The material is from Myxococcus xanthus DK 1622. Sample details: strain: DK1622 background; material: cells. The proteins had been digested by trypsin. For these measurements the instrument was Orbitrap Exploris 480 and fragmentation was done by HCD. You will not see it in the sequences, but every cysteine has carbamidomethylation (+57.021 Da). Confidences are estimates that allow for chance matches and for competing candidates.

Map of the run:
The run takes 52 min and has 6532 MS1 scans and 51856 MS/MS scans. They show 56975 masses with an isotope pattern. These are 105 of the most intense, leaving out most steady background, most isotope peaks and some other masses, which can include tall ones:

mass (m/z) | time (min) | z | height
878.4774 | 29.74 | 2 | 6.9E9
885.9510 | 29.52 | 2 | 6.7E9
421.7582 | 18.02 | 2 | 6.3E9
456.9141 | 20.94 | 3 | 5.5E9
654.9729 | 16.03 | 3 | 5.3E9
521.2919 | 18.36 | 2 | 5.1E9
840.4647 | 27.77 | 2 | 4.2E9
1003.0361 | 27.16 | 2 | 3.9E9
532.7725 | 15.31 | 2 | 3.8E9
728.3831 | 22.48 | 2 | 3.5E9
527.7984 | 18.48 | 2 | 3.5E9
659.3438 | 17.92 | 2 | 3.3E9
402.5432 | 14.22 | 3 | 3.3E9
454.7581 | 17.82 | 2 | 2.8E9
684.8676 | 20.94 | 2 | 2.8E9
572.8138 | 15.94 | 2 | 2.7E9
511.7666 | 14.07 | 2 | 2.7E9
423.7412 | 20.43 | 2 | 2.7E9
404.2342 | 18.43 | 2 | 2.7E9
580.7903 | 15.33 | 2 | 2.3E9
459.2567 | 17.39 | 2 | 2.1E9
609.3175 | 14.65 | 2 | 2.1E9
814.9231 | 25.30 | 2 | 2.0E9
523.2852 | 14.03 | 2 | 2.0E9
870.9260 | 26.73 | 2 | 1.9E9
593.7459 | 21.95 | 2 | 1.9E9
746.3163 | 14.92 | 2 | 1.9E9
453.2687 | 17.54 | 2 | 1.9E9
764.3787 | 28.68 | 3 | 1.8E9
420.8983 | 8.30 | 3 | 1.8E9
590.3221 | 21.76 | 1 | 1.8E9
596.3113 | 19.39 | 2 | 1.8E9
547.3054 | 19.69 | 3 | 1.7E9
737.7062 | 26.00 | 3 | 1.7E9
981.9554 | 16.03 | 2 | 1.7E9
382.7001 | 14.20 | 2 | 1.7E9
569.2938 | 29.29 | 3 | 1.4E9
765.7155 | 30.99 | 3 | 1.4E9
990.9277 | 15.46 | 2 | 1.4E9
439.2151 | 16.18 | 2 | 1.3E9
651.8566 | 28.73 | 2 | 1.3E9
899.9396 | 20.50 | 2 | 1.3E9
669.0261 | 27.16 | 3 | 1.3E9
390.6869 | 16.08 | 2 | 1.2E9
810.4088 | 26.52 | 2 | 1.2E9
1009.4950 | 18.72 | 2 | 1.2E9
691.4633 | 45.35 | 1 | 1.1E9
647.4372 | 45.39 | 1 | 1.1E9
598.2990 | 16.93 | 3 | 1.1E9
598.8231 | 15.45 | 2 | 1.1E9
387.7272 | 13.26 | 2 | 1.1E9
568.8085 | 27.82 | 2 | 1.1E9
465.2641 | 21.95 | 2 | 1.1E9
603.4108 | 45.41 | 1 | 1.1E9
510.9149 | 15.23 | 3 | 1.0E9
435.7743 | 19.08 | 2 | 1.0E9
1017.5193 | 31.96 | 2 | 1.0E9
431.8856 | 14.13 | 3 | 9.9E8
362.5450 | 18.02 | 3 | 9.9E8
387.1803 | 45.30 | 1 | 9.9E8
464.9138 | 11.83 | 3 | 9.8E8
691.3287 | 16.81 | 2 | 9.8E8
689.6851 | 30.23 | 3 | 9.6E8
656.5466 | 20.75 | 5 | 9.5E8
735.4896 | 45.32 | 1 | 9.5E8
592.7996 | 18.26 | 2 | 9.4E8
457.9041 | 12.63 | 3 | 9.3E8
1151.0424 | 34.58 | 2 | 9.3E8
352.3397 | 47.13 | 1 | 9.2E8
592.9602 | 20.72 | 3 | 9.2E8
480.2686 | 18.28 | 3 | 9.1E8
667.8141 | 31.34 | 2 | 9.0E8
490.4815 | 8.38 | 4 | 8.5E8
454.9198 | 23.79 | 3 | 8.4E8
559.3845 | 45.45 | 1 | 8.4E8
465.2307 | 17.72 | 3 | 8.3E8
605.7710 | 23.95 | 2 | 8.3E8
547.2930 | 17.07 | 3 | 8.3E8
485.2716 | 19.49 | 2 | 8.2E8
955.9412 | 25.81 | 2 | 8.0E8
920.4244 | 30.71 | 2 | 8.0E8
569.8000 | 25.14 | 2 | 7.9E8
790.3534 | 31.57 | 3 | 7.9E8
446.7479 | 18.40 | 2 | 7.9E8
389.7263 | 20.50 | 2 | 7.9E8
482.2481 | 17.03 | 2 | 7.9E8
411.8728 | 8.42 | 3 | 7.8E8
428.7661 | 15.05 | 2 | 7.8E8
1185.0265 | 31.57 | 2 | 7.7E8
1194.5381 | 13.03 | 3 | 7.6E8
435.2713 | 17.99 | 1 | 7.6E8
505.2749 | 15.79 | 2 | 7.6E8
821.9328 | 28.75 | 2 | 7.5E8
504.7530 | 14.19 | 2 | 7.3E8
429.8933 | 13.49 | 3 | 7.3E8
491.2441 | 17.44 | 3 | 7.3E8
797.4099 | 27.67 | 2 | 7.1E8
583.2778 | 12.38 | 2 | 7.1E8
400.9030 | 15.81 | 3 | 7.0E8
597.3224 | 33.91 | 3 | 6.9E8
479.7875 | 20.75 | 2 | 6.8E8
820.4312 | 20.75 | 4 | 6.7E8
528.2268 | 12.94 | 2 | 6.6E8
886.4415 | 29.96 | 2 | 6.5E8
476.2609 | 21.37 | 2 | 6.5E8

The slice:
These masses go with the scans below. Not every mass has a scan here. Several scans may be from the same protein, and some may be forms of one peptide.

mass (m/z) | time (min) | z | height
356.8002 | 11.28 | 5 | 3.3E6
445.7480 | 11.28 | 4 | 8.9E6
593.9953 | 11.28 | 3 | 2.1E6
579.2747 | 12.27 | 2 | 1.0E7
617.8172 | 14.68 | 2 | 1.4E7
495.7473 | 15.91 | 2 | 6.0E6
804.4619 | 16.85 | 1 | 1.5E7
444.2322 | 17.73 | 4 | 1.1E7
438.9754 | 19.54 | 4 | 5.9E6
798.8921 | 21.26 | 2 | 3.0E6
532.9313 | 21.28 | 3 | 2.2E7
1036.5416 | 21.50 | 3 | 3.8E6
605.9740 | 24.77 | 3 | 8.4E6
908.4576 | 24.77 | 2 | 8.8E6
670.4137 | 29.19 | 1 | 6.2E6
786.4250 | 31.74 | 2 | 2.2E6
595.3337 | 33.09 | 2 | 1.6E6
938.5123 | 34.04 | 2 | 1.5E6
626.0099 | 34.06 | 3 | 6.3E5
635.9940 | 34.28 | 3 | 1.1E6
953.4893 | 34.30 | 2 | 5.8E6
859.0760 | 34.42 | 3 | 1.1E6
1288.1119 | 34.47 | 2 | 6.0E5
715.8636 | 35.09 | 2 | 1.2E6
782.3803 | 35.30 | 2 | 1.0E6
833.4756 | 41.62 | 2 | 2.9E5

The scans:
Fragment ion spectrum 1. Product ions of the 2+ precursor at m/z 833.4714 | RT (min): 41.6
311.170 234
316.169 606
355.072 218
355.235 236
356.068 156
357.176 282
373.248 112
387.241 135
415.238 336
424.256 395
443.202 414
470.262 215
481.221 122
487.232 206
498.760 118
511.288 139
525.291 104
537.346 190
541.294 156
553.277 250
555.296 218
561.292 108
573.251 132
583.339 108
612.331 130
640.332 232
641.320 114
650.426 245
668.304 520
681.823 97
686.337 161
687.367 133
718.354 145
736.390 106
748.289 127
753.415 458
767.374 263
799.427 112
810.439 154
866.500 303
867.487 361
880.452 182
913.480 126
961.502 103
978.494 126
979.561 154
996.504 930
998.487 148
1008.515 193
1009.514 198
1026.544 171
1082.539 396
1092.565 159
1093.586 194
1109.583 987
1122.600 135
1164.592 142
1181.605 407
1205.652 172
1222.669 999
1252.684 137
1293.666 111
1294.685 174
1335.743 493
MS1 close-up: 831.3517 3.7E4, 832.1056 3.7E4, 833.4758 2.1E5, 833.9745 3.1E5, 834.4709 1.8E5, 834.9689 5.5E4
Identified fragments: -
Candidate sequences: not identified

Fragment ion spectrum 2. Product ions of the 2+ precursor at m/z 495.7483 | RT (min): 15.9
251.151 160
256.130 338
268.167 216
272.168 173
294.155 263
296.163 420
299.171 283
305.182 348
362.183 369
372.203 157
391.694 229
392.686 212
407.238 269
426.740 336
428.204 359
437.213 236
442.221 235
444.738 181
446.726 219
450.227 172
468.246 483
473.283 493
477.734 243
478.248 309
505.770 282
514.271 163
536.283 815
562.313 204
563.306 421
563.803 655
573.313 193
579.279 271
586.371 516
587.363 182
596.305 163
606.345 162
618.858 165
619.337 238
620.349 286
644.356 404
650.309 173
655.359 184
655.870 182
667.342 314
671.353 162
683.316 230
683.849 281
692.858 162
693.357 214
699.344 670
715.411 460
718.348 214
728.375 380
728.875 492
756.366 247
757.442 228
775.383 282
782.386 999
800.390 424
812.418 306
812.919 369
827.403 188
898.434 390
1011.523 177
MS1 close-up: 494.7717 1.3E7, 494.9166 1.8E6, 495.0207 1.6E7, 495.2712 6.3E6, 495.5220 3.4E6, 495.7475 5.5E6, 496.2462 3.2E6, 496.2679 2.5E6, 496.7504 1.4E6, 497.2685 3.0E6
Identified fragments: b3 at 294.155 | b4 at 407.238 | b5 at 536.283 | b6 at 699.344 | b7 at 800.390 | b7-H2O at 782.386 | b7-H2O++ at 391.694 | b8-H2O++ at 442.221 | a6 at 671.353 | int. HGLE at 437.213
Candidate sequences:
  VHGLEYTTA (probable)
Source protein: Adenylate cyclase (MXAN_3956, Q1D5D7)

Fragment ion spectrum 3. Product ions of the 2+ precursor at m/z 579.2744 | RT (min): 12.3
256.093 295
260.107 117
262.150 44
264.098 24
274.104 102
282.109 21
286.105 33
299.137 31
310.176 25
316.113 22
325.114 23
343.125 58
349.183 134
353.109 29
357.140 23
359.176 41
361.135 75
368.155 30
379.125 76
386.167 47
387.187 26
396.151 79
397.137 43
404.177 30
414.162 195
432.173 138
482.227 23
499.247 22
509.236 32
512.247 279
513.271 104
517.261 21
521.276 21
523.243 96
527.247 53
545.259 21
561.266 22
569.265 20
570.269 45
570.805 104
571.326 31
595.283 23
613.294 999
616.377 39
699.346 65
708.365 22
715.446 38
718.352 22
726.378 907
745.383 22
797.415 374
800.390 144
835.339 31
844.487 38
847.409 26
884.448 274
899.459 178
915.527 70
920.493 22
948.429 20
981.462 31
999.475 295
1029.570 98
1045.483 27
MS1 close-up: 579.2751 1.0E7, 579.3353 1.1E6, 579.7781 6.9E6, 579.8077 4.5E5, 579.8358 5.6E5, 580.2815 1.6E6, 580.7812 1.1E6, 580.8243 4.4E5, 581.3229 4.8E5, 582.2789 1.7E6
Identified fragments: y2 at 262.150 | y3 at 349.183 | y4 at 512.247 | y5 at 613.294 | y6 at 726.378 | y7 at 797.415 | y8 at 884.448 | y9 at 999.475 | b3 at 274.104 | b4 at 361.135 | b5 at 432.173 | b6 at 545.259 | y5-H2O at 595.283 | y6-H2O at 708.365 | y9-H2O at 981.462 | b3-H2O at 256.093 | b4-H2O at 343.125 | b5-H2O at 414.162 | b6-H2O at 527.247 | a5 at 404.177 | a6 at 517.261 | parent-H2O++ at 570.269 | int. DSAI at 387.187
Candidate sequences:
  GTDSAITYSSR (confident)
Source protein: Lipoprotein (MXAN_7199, Q1CWB1)

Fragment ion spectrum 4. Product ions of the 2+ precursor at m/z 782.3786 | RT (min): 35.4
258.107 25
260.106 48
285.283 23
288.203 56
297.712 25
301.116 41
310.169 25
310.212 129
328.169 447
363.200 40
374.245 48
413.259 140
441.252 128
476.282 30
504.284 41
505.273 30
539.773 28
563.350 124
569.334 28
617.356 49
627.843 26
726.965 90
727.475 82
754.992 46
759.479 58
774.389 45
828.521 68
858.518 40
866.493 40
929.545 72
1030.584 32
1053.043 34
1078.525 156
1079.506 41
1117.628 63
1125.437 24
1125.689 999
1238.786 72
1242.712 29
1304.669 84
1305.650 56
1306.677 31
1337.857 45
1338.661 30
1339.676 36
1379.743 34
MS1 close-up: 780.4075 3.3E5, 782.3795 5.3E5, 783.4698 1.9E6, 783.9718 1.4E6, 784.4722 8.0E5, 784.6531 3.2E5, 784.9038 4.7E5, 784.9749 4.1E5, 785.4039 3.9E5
Identified fragments: y2 at 288.203 | y4 at 504.284 | y5 at 617.356 | y7 at 858.518 | y8 at 929.545 | y11 at 1304.669 | b2 at 260.106
Candidate sequences:
  MQDEMAQLLTDLR (likely)
Source protein: Sigma-54 dependent transcriptional regulator (MXAN_5680, Q1D0K5), if the peptide is right

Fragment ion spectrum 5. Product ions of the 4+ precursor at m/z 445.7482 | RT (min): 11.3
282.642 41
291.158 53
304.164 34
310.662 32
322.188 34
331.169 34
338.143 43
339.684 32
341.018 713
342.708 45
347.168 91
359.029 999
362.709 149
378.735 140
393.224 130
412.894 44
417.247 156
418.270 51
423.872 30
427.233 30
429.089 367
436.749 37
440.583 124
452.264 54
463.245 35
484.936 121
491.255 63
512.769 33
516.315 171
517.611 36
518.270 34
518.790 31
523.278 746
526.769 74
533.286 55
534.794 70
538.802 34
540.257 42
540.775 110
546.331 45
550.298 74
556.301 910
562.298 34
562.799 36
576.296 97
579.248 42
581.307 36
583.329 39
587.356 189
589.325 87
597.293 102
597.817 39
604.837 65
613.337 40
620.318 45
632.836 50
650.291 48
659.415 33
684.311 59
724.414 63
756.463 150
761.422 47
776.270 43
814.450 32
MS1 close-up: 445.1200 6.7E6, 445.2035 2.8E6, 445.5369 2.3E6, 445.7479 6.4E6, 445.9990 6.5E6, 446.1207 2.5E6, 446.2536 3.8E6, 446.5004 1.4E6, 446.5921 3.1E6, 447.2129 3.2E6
Identified fragments: y2 at 304.164 | y3 at 417.247 | y4 at 516.315 | y5 at 587.356 | y6 at 724.414 | y6++ at 362.709 | y7++ at 427.233 | y9++ at 534.794 | y12+++ at 484.936 | y13+++ at 523.278 | y14+++ at 556.301 | b5 at 613.337 | b11++ at 632.836
Candidate sequences:
  LVDREVSKEHAVIER (confident)
Source protein: Adenylate cyclase (MXAN_3956, Q1D5D7)
Apparently also in the isolation window: AEHGPSASGM[+15.9949]AFR (3+), giving y2 at 322.188 | y3 at 393.224 | y4 at 540.257 | b7 at 650.291 | y6 at 684.311

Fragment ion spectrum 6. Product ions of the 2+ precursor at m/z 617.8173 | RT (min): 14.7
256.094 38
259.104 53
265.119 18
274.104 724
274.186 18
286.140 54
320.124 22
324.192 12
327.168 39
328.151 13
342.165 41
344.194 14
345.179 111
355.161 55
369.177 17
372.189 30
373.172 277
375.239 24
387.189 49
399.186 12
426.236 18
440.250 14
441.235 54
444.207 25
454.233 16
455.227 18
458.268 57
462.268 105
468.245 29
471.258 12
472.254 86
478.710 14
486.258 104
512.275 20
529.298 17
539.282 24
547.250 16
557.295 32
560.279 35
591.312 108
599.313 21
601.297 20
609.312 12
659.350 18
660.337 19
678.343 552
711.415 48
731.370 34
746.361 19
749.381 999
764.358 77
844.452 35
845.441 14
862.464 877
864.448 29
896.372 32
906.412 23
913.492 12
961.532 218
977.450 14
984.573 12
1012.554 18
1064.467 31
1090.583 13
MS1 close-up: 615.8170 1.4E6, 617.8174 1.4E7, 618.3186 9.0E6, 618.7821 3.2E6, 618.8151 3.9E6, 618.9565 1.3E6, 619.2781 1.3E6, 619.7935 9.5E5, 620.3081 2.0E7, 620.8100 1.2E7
Identified fragments: y2 at 274.186 | y3 at 375.239 | y4 at 462.268 | y5 at 591.312 | y6 at 678.343 | y7 at 749.381 | y8 at 862.464 | y9 at 961.532 | y10 at 1090.583 | b3 at 274.104 | b4 at 373.172 | b5 at 486.258 | b6 at 557.295 | y6-H2O at 660.337 | y7-H2O at 731.370 | y8-H2O at 844.452 | y8-NH3 at 845.441 | b3-H2O at 256.094 | b4-H2O at 355.161 | b5-H2O at 468.245 | b6-H2O at 539.282 | a4 at 345.179 | a6 at 529.298 | parent-NH3++ at 609.312 | int. GEV at 286.140
Candidate sequences:
  SGEVLASESTVR (confident)
Source protein: Adenylate cyclase (MXAN_3956, Q1D5D7)
Apparently also in the isolation window: SGNLVYEPNNK (2+), giving b3 at 259.104 | b4 at 372.189 | b5 at 471.258 | y4 at 472.254 | y5 at 601.297 | y6 at 764.358

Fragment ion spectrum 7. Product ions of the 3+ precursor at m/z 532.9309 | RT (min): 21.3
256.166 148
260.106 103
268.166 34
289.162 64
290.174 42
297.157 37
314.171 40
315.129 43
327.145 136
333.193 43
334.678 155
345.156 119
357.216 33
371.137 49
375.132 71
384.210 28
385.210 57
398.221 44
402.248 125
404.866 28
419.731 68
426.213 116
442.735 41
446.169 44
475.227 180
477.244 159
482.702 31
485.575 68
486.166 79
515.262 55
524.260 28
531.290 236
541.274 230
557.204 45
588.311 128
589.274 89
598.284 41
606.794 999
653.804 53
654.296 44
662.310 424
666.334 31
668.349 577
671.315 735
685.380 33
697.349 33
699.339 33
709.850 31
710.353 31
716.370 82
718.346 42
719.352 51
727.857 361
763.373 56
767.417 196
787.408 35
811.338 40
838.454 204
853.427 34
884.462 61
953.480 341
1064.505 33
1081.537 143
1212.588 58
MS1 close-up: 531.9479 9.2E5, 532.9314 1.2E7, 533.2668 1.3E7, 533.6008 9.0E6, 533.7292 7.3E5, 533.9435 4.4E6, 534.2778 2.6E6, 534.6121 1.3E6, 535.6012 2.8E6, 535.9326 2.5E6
Identified fragments: y2 at 289.162 | y3 at 402.248 | y4 at 531.290 | y5 at 668.349 | y5++ at 334.678 | y6 at 767.417 | y6++ at 384.210 | y7 at 838.454 | y7++ at 419.731 | y8 at 953.480 | y8++ at 477.244 | y9 at 1081.537 | y9++ at 541.274 | y10 at 1212.588 | y10++ at 606.794 | y11++ at 671.315 | y12++ at 727.857 | y12+++ at 485.575 | y13++ at 763.373 | b3 at 256.166 | b4 at 385.210 | y9-NH3 at 1064.505 | y11-H2O++ at 662.310 | b11-H2O++ at 589.274 | a4 at 357.216 | int. MQ at 260.106 | int. ALE at 314.171 | int. QDA at 315.129 | int. MQD at 375.132 | int. MQDA at 446.169
Candidate sequences:
  AALEMQDAVHELNR (confident)
Source protein: Adenylate cyclase (MXAN_3956, Q1D5D7)
Apparently also in the isolation window: VSVLDNSPAQLGQDR (3+), giving y4 at 475.227 | y5 at 588.311 | y6 at 716.370 | y7 at 787.408 | y8 at 884.462

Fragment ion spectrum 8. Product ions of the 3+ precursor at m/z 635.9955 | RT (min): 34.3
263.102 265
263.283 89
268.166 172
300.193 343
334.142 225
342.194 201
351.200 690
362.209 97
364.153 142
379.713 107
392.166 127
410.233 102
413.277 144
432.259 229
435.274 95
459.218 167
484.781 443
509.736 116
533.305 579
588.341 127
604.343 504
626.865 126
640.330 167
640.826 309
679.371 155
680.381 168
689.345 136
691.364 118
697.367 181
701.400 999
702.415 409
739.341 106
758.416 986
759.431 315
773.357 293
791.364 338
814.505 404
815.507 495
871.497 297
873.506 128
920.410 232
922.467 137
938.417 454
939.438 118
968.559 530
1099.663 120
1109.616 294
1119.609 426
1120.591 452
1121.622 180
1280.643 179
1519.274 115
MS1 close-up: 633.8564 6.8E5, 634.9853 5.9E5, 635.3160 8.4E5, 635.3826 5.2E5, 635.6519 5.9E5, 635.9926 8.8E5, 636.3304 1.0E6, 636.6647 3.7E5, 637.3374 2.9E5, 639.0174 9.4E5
Identified fragments: y4 at 432.259 | y5 at 533.305 | y6 at 604.343 | y7 at 701.400 | y7++ at 351.200 | y8 at 758.416 | y8++ at 379.713 | y9 at 871.497 | y10 at 968.559 | y10++ at 484.781 | b3 at 334.142 | b8 at 791.364 | b9 at 938.417 | y7-H2O++ at 342.194 | b8-H2O at 773.357 | b9-H2O at 920.410 | int. PLG at 268.166
Candidate sequences:
  FADGTLGEFPLGPATSLGR (confident)
Source protein: Adenylate cyclase (MXAN_3956, Q1D5D7)

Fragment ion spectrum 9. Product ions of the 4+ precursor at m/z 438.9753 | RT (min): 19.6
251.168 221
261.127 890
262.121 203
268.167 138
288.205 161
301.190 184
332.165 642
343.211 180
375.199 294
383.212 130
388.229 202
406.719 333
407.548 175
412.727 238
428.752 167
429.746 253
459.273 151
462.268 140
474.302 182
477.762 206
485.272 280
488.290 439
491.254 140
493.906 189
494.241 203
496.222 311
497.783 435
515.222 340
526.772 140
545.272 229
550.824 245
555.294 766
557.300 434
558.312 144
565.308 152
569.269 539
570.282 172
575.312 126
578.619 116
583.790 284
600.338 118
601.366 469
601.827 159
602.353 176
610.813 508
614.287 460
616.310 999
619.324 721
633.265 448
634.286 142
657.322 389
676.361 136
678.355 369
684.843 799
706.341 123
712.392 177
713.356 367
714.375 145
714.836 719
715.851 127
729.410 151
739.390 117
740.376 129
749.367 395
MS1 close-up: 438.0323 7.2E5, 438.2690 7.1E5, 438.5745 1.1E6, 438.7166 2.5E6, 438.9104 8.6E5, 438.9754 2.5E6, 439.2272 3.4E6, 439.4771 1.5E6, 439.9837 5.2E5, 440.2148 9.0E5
Relative to scan 7, the neutral mass is about 156.10 Da heavier. Moved by the same mass, divided by the ion's charge: scan 7's y5++ to 412.727 (y6++ here), y6++ to 462.268 (y7++ here), y7++ to 497.783 (y8++ here), y8++ to 555.294 (y9++ here), y9++ to 619.324 (y10++ here).
Identified fragments: y6++ at 412.727 | y7++ at 462.268 | y8++ at 497.783 | y9++ at 555.294 | y10++ at 619.324 | y11++ at 684.843 | y12++ at 749.367 | y10-NH3++ at 610.813
Candidate sequences:
  AALEMQDAVHELNRR (confident)
Source protein: Adenylate cyclase (MXAN_3956, Q1D5D7)

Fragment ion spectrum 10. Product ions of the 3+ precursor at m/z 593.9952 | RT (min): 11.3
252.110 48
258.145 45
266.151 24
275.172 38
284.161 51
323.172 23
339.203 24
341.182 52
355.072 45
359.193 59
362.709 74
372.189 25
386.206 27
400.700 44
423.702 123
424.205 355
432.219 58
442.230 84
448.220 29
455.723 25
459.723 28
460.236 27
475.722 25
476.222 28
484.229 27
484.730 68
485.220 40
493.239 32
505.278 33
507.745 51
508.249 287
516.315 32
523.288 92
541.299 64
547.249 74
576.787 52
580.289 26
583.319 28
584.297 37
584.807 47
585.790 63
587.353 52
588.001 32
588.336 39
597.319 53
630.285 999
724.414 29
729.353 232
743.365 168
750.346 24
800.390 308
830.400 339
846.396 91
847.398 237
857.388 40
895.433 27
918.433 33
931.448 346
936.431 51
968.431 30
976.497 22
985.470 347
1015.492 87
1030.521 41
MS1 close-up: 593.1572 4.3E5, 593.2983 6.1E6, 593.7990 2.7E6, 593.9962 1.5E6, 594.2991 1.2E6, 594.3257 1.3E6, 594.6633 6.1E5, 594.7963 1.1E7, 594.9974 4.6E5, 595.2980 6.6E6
The same neutral mass as scan 5, at another charge and at about the same time. Shared peaks include scan 5's y4, y5, y6 and y6++.
Identified fragments: y4 at 516.315 | y5 at 587.353 | y6 at 724.414 | y6++ at 362.709 | b10++ at 597.319
Candidate sequences:
  LVDREVSKEHAVIER (possible)
Source protein: Adenylate cyclase (MXAN_3956, Q1D5D7), if the peptide is right
Apparently also in the isolation window: TVGQGPVDAEGR (2+), giving b3 at 258.145 | b4 at 386.206 | y4 at 432.219 | y5 at 547.249 | y7 at 743.365 | y8 at 800.390 | y10 at 985.470

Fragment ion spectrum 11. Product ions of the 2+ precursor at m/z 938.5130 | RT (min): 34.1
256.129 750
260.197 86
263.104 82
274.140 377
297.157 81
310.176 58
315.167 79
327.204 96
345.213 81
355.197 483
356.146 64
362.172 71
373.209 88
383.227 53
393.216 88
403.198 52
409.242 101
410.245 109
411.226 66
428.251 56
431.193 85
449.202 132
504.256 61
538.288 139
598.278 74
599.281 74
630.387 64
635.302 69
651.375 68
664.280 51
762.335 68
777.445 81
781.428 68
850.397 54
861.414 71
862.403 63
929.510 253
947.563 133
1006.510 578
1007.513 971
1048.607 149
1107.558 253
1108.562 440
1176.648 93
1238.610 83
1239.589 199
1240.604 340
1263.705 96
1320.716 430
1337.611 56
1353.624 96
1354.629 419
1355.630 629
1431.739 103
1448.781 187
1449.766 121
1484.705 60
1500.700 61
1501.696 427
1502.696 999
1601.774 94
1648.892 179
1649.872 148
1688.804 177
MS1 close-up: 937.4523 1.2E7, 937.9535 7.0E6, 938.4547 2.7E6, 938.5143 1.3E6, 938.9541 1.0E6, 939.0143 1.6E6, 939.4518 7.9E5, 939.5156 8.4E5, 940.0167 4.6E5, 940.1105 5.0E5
Identified fragments: y2 at 260.197 | y5 at 630.387 | y6 at 777.445 | y8 at 947.563 | y9 at 1048.607 | y10 at 1176.648 | y11 at 1263.705 | y12 at 1320.716 | y13 at 1448.781 | y14++ at 781.428 | y15 at 1648.892 | b3 at 315.167 | b4 at 428.251 | y13-NH3 at 1431.739 | b3-H2O at 297.157 | b4-H2O at 410.245 | b4-NH3 at 411.226 | parent-H2O++ at 929.510
Candidate sequences:
  QVSLQGSQTGLFEQILK (confident)
Source protein: Adenylate cyclase (MXAN_3956, Q1D5D7)
Apparently also in the isolation window: SVSVFDMTPEELEYVK (2+), giving b3 at 274.140 | b4 at 373.209 | y3 at 409.242 | y4 at 538.288 | b6 at 635.302 | y5 at 651.375 | y8 at 1006.510 | y9 at 1107.558 | y11 at 1353.624 | y12 at 1500.700

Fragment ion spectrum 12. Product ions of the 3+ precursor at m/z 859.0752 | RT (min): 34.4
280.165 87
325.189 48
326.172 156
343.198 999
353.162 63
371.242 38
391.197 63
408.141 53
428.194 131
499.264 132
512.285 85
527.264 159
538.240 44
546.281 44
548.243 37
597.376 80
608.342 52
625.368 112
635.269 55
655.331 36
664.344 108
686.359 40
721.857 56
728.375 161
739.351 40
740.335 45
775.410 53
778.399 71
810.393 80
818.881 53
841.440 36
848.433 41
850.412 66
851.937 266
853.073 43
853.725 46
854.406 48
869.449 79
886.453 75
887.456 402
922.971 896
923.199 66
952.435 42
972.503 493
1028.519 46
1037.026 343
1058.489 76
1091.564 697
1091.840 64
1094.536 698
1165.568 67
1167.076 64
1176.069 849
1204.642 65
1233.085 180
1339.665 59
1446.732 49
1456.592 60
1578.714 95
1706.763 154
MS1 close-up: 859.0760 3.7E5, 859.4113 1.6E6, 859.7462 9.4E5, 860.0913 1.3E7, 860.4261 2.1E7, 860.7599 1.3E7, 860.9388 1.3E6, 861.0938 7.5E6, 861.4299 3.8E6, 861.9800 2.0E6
Identified fragments: y3 at 343.198 | y8 at 869.449 | b13++ at 740.335 | b14 at 1578.714 | b16 at 1706.763 | y3-H2O at 325.189 | y3-NH3 at 326.172 | b20-H2O++ at 1058.489 | parent-H2O+++ at 853.073
Candidate sequences:
  ISATDTNM[+15.9949]KEDWAVGAPSWGVPNL (possible)
Source protein: Lipoprotein (MXAN_7199, Q1CWB1), if the peptide is right

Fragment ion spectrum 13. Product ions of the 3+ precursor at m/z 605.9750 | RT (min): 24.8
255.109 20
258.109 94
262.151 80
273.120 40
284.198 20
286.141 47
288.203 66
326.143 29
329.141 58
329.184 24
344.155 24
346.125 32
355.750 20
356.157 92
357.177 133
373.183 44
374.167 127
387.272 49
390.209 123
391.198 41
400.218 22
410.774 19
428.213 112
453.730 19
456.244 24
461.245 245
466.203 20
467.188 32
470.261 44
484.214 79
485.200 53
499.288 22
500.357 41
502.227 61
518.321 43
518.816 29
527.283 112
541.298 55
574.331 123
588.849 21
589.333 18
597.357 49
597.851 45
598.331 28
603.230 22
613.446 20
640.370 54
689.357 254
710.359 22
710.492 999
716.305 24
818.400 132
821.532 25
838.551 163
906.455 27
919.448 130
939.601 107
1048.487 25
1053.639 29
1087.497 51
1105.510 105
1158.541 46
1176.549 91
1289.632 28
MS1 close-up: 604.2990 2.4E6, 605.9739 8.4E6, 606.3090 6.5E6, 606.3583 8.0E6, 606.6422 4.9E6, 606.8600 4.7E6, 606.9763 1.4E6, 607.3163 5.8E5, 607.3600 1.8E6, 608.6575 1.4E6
Identified fragments: y2 at 262.151 | y3 at 390.209 | y4 at 461.245 | y5 at 574.331 | y6 at 689.357 | y7 at 818.400 | y8 at 919.448 | y9 at 1048.487 | y10 at 1105.510 | y11 at 1176.549 | y12 at 1289.632 | b4 at 357.177 | b5 at 428.213 | b6 at 527.283 | b7 at 640.370 | y3-NH3 at 373.183 | y10-H2O at 1087.497 | y11-H2O at 1158.541 | a4 at 329.184 | a5 at 400.218 | a6 at 499.288 | int. ADA at 258.109 | int. AVI at 284.198 | int. VAD at 286.141 | int. TED at 346.125
Candidate sequences:
  AVADAVIAGETEDLAQSR (confident)
Source protein: Adenylate cyclase (MXAN_3956, Q1D5D7)
Apparently also in the isolation window: ASNTQPILVLR (2+), giving b3 at 273.120 | y2 at 288.203 | b4 at 374.167 | y3 at 387.272 | y4 at 500.357 | b5 at 502.227 | y6 at 710.492 | y7 at 838.551 | y8 at 939.601 | y9 at 1053.639

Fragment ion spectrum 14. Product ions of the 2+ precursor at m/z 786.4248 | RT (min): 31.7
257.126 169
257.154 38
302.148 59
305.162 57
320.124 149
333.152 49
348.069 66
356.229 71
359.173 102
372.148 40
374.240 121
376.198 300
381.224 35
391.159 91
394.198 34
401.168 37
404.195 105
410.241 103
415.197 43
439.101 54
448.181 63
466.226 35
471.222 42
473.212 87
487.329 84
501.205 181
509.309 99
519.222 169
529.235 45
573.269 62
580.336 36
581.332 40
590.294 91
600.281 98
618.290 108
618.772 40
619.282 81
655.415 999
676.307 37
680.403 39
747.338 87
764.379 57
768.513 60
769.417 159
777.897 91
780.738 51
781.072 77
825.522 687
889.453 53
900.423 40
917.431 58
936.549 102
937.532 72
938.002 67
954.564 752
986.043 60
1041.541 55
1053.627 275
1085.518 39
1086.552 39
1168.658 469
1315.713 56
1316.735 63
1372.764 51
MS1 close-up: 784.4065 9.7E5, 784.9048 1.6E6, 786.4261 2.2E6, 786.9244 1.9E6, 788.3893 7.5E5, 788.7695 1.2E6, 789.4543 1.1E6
Identified fragments: y3 at 374.240 | y4 at 487.329 | y6 at 655.415 | y7 at 768.513 | y8 at 825.522 | y9 at 954.564 | y10 at 1053.627 | y11 at 1168.658 | y12 at 1315.713 | y13 at 1372.764 | b4 at 257.126 | b5 at 404.195 | b6 at 519.222 | b7 at 618.290 | b8 at 747.338 | b10 at 917.431 | b12 at 1085.518 | y3-H2O at 356.229 | y9-H2O at 936.549 | y9-NH3 at 937.532 | b6-H2O at 501.205 | b7-H2O at 600.281 | a5 at 376.198 | a7 at 590.294 | parent-NH3++ at 777.897 | int. GFD at 320.124 | int. AGFD at 391.159 | int. DVEG at 401.168 | int. PALQ at 410.241 | int. PALQV at 509.309
Candidate sequences:
  AGAGFDVEGLPALQVK (confident)
Source protein: Adenylate cyclase (MXAN_3956, Q1D5D7)

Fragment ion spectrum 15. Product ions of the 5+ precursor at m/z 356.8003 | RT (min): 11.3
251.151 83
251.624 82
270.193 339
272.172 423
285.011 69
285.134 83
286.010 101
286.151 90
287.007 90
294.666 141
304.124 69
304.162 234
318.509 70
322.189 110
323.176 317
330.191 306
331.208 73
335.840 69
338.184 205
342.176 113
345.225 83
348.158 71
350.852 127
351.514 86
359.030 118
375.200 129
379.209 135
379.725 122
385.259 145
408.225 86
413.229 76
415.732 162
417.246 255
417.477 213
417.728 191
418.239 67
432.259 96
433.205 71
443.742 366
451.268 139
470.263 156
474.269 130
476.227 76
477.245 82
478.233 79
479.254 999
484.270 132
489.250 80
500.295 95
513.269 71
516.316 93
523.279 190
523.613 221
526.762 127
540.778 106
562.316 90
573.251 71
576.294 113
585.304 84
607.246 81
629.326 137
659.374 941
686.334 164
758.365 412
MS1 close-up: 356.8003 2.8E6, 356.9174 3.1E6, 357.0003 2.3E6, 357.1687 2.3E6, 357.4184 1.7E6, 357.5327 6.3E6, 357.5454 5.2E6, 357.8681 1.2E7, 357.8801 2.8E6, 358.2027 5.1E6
The same neutral mass as scan 5, in a different charge state and at about the same time. Shared peaks include scan 5's y2, y3, y4 and y13+++.
Identified fragments: y2 at 304.162 | y3 at 417.246 | y4 at 516.316 | y13+++ at 523.279 | y2-H2O at 286.151 | y13+++ 13C at 523.613
Candidate sequences:
  LVDREVSKEHAVIER (probable)
Source protein: Adenylate cyclase (MXAN_3956, Q1D5D7)

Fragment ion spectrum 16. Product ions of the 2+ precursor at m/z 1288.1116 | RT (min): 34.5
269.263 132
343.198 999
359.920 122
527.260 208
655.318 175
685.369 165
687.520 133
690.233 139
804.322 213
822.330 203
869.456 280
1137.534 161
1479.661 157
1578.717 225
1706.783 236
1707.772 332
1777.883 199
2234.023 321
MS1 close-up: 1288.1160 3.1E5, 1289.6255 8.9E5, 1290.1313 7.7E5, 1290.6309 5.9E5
Identified fragments: y3 at 343.198 | y6 at 685.369 | y8 at 869.456 | b13 at 1479.661 | b14 at 1578.717 | b16 at 1706.783 | int. PSWGV at 527.260 | b16 13C at 1707.772
Candidate sequences:
  ISATDTNM[+15.9949]KEDWAVGAPSWGVPNL (possible)
Source protein: Lipoprotein (MXAN_7199, Q1CWB1), if the peptide is right

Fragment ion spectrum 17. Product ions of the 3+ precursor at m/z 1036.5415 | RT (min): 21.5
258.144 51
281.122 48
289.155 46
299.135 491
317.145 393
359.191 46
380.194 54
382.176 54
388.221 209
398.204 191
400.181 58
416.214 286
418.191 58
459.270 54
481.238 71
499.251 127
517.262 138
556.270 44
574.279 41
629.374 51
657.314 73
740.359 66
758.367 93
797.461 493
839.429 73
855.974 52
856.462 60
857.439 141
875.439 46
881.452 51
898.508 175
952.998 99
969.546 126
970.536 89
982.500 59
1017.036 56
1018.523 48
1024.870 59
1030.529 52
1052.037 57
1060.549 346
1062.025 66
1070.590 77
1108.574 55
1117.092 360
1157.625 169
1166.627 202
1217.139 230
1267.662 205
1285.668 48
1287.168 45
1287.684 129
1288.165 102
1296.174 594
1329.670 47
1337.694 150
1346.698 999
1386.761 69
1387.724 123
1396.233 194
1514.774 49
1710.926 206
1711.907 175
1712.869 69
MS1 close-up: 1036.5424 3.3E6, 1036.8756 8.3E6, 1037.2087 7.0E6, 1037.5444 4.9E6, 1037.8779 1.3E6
Identified fragments: y4 at 459.270 | y6 at 629.374 | y8 at 797.461 | y9 at 898.508 | y10 at 969.546 | y11 at 1070.590 | y12 at 1157.625 | y13 at 1285.668 | y15 at 1514.774 | y17 at 1710.926 | y17++ at 855.974 | y19++ at 952.998 | y20++ at 1017.036 | y21++ at 1060.549 | y22++ at 1117.092 | y23++ at 1166.627 | y24++ at 1217.139 | y25++ at 1267.662 | y26++ at 1296.174 | y27++ at 1346.698 | y28++ at 1396.233 | b4 at 317.145 | b5 at 416.214 | b6 at 517.262 | b7 at 574.279 | b10 at 875.439 | y21-NH3++ at 1052.037 | y22-NH3++ at 1108.574 | y26-H2O++ at 1287.168 | y26-NH3++ at 1287.684 | y27-H2O++ at 1337.694 | y28-NH3++ at 1387.724 | b4-H2O at 299.135 | b5-H2O at 398.204 | b6-H2O at 499.251 | b7-H2O at 556.270 | b8-H2O at 657.314 | b9-H2O at 758.367 | b10-H2O at 857.439 | b11-H2O at 970.536 | a5 at 388.221 | parent-H2O+++ at 1030.529 | int. SAV at 258.144 | int. SAVT at 359.191 | int. TQST at 418.191
Candidate sequences:
  SASAVTGTTVISQGHPVQTQSTATPAGLAVNR (confident)
Source protein: Lipoprotein (MXAN_7199, Q1CWB1)

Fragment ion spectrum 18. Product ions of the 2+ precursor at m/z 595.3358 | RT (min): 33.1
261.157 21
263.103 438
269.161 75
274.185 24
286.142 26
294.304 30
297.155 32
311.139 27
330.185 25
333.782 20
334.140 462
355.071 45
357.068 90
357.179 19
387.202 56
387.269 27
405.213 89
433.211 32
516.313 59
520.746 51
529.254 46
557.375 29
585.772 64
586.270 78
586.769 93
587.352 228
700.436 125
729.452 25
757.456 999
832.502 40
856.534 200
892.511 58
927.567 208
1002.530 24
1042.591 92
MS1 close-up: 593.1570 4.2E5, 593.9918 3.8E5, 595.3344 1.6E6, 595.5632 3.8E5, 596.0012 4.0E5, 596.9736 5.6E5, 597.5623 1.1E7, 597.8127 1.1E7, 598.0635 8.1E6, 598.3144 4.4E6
Identified fragments: y2 at 274.185 | y3 at 387.269 | y4 at 516.313 | y5 at 587.352 | y6 at 700.436 | y7 at 757.456 | y8 at 856.534 | y9 at 927.567 | y10 at 1042.591 | b2 at 263.103 | b3 at 334.140 | b4 at 433.211 | a4 at 405.213 | int. DAV at 286.142
Candidate sequences:
  FDAVGLAELVR (probable)
Source protein: Amidase family protein (MXAN_2852, Q1D8G0)

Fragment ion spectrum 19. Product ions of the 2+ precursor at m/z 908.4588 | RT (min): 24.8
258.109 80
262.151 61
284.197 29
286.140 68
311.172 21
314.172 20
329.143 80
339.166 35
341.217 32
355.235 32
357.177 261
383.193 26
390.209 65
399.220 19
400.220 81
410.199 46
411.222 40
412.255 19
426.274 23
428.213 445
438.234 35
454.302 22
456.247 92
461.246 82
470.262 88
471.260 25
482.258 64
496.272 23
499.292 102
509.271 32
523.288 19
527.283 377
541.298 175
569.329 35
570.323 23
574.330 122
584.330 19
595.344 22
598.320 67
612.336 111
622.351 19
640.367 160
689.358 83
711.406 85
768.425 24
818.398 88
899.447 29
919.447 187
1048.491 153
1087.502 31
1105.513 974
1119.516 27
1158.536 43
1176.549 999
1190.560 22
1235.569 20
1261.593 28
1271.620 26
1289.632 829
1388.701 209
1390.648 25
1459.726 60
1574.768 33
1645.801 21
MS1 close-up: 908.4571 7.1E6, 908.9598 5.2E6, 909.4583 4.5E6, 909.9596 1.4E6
The same neutral mass as scan 13, in a different charge state and at about the same time. The peaks in common include scan 13's y5, y6, y7, y8, y9, y10, y11 and y12.
Identified fragments: y2 at 262.151 | y3 at 390.209 | y4 at 461.246 | y5 at 574.330 | y6 at 689.358 | y7 at 818.398 | y8 at 919.447 | y9 at 1048.491 | y10 at 1105.513 | y11 at 1176.549 | y12 at 1289.632 | y13 at 1388.701 | y14 at 1459.726 | y15 at 1574.768 | y16 at 1645.801 | b4 at 357.177 | b5 at 428.213 | b6 at 527.283 | b7 at 640.367 | b8 at 711.406 | b9 at 768.425 | y10-H2O at 1087.502 | y11-H2O at 1158.536 | y12-H2O at 1271.620 | b4-H2O at 339.166 | b5-H2O at 410.199 | b6-H2O at 509.271 | b7-H2O at 622.351 | a5 at 400.220 | parent-H2O++ at 899.447 | int. ADA at 258.109 | int. AVI at 284.197 | int. VAD at 286.140 | int. VIAG at 341.217 | int. AVIA at 355.235 | int. DAVI at 399.220
Candidate sequences:
  AVADAVIAGETEDLAQSR (confident)
Source protein: Adenylate cyclase (MXAN_3956, Q1D5D7)

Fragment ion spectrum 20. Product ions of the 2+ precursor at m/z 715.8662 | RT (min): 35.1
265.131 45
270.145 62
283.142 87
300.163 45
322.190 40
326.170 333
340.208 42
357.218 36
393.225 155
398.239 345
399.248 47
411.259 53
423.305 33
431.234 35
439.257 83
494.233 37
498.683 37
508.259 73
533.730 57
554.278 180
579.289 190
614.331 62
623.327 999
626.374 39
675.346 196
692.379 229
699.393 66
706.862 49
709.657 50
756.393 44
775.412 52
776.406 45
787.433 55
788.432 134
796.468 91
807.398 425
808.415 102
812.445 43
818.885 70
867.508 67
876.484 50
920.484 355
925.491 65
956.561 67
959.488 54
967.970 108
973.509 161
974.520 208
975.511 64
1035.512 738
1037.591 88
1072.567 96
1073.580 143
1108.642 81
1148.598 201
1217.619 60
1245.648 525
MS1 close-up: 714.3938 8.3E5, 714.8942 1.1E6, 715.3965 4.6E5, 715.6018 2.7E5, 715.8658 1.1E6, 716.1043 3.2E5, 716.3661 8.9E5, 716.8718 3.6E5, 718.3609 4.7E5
Identified fragments: y2 at 322.190 | y3 at 393.225 | y5 at 579.289 | y6 at 692.379 | y7 at 807.398 | y8 at 920.484 | y9 at 1035.512 | y10 at 1148.598 | y11 at 1245.648 | y11++ at 623.327 | b3 at 283.142 | y6-NH3 at 675.346 | b3-H2O at 265.131 | parent-H2O++ at 706.862 | int. PLD at 326.170 | int. PLDL at 439.257
Candidate sequences:
  NAPLDLDLADAFR (confident)
Source protein: Sigma-54 dependent transcriptional regulator (MXAN_5680, Q1D0K5)

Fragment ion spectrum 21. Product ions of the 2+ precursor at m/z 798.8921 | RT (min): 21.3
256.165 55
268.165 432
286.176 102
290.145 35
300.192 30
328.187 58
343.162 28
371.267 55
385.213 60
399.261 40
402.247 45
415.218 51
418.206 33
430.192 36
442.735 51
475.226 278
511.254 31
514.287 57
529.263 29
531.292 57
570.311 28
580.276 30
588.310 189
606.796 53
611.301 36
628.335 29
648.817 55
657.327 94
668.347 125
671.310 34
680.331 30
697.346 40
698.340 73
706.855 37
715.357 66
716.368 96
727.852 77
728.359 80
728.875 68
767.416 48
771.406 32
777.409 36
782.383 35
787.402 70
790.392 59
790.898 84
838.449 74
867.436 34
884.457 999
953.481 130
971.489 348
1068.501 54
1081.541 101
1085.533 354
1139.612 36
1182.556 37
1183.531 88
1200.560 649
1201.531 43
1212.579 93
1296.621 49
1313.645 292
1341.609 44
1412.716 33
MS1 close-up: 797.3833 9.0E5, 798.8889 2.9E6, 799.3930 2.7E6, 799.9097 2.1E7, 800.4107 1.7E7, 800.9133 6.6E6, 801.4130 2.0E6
Same neutral mass as scan 7, in a different charge state and at about the same time. The peaks in common include that scan's y6, y7, y8, y9, y10, y10++, y11++ and y12++.
Identified fragments: y3 at 402.247 | y4 at 531.292 | y5 at 668.347 | y6 at 767.416 | y7 at 838.449 | y8 at 953.481 | y9 at 1081.541 | y10 at 1212.579 | y10++ at 606.796 | y11 at 1341.609 | y11++ at 671.310 | y12++ at 727.852 | b3 at 256.165 | b4 at 385.213 | parent-NH3++ at 790.392 | y12++ 13C at 728.359 | parent-NH3++ 13C at 790.898
Candidate sequences:
  AALEMQDAVHELNR (confident)
Source protein: Adenylate cyclase (MXAN_3956, Q1D5D7)

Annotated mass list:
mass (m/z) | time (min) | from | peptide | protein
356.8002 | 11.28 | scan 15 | LVDREVSKEHAVIER | Adenylate cyclase (Q1D5D7)
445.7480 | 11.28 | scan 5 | LVDREVSKEHAVIER | Adenylate cyclase (Q1D5D7)
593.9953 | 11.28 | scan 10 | LVDREVSKEHAVIER (uncertain) | Adenylate cyclase (Q1D5D7), if the peptide is right
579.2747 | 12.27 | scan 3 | GTDSAITYSSR | Lipoprotein (Q1CWB1)
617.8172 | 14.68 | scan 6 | SGEVLASESTVR | Adenylate cyclase (Q1D5D7)
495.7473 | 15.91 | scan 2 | VHGLEYTTA | Adenylate cyclase (Q1D5D7)
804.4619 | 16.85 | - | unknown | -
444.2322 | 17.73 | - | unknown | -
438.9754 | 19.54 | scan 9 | AALEMQDAVHELNRR | Adenylate cyclase (Q1D5D7)
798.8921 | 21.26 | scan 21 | AALEMQDAVHELNR | Adenylate cyclase (Q1D5D7)
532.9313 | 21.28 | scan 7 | AALEMQDAVHELNR | Adenylate cyclase (Q1D5D7)
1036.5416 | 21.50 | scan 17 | SASAVTGTTVISQGHPVQTQSTATPAGLAVNR | Lipoprotein (Q1CWB1)
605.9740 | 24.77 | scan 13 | AVADAVIAGETEDLAQSR | Adenylate cyclase (Q1D5D7)
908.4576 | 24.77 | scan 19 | AVADAVIAGETEDLAQSR | Adenylate cyclase (Q1D5D7)
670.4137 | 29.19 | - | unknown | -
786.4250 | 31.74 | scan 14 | AGAGFDVEGLPALQVK | Adenylate cyclase (Q1D5D7)
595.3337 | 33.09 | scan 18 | FDAVGLAELVR | Amidase family protein (Q1D8G0)
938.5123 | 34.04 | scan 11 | QVSLQGSQTGLFEQILK | Adenylate cyclase (Q1D5D7)
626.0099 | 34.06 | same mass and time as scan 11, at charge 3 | QVSLQGSQTGLFEQILK | Adenylate cyclase (Q1D5D7)
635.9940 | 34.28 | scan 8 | FADGTLGEFPLGPATSLGR | Adenylate cyclase (Q1D5D7)
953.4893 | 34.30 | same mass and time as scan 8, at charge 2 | FADGTLGEFPLGPATSLGR | Adenylate cyclase (Q1D5D7)
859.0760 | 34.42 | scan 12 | ISATDTNM[+15.9949]KEDWAVGAPSWGVPNL (uncertain) | Lipoprotein (Q1CWB1), if the peptide is right
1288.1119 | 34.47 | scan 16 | ISATDTNM[+15.9949]KEDWAVGAPSWGVPNL (uncertain) | Lipoprotein (Q1CWB1), if the peptide is right
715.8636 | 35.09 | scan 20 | NAPLDLDLADAFR | Sigma-54 dependent transcriptional regulator (Q1D0K5)
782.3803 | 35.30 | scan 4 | MQDEMAQLLTDLR (uncertain) | Sigma-54 dependent transcriptional regulator (Q1D0K5), if the peptide is right
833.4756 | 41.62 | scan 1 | unknown | -

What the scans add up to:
- Scans 2, 5, 6, 7, 8, 9, 11, 13, 14, 15, 19 and 21: 9 peptides of Adenylate cyclase (MXAN_3956, Q1D5D7). These scans cover residues 47-65, 73-87, 198-214, 364-381, 457-471, 523-534, 536-551 and 562-570 of its 577 residues. Scan 10 may belong here too.
- Scans 3 and 17: 2 peptides of Lipoprotein (MXAN_7199, Q1CWB1). These scans cover residues 203-234 and 534-544 of its 649 residues. Scans 12 and 16 may belong here too.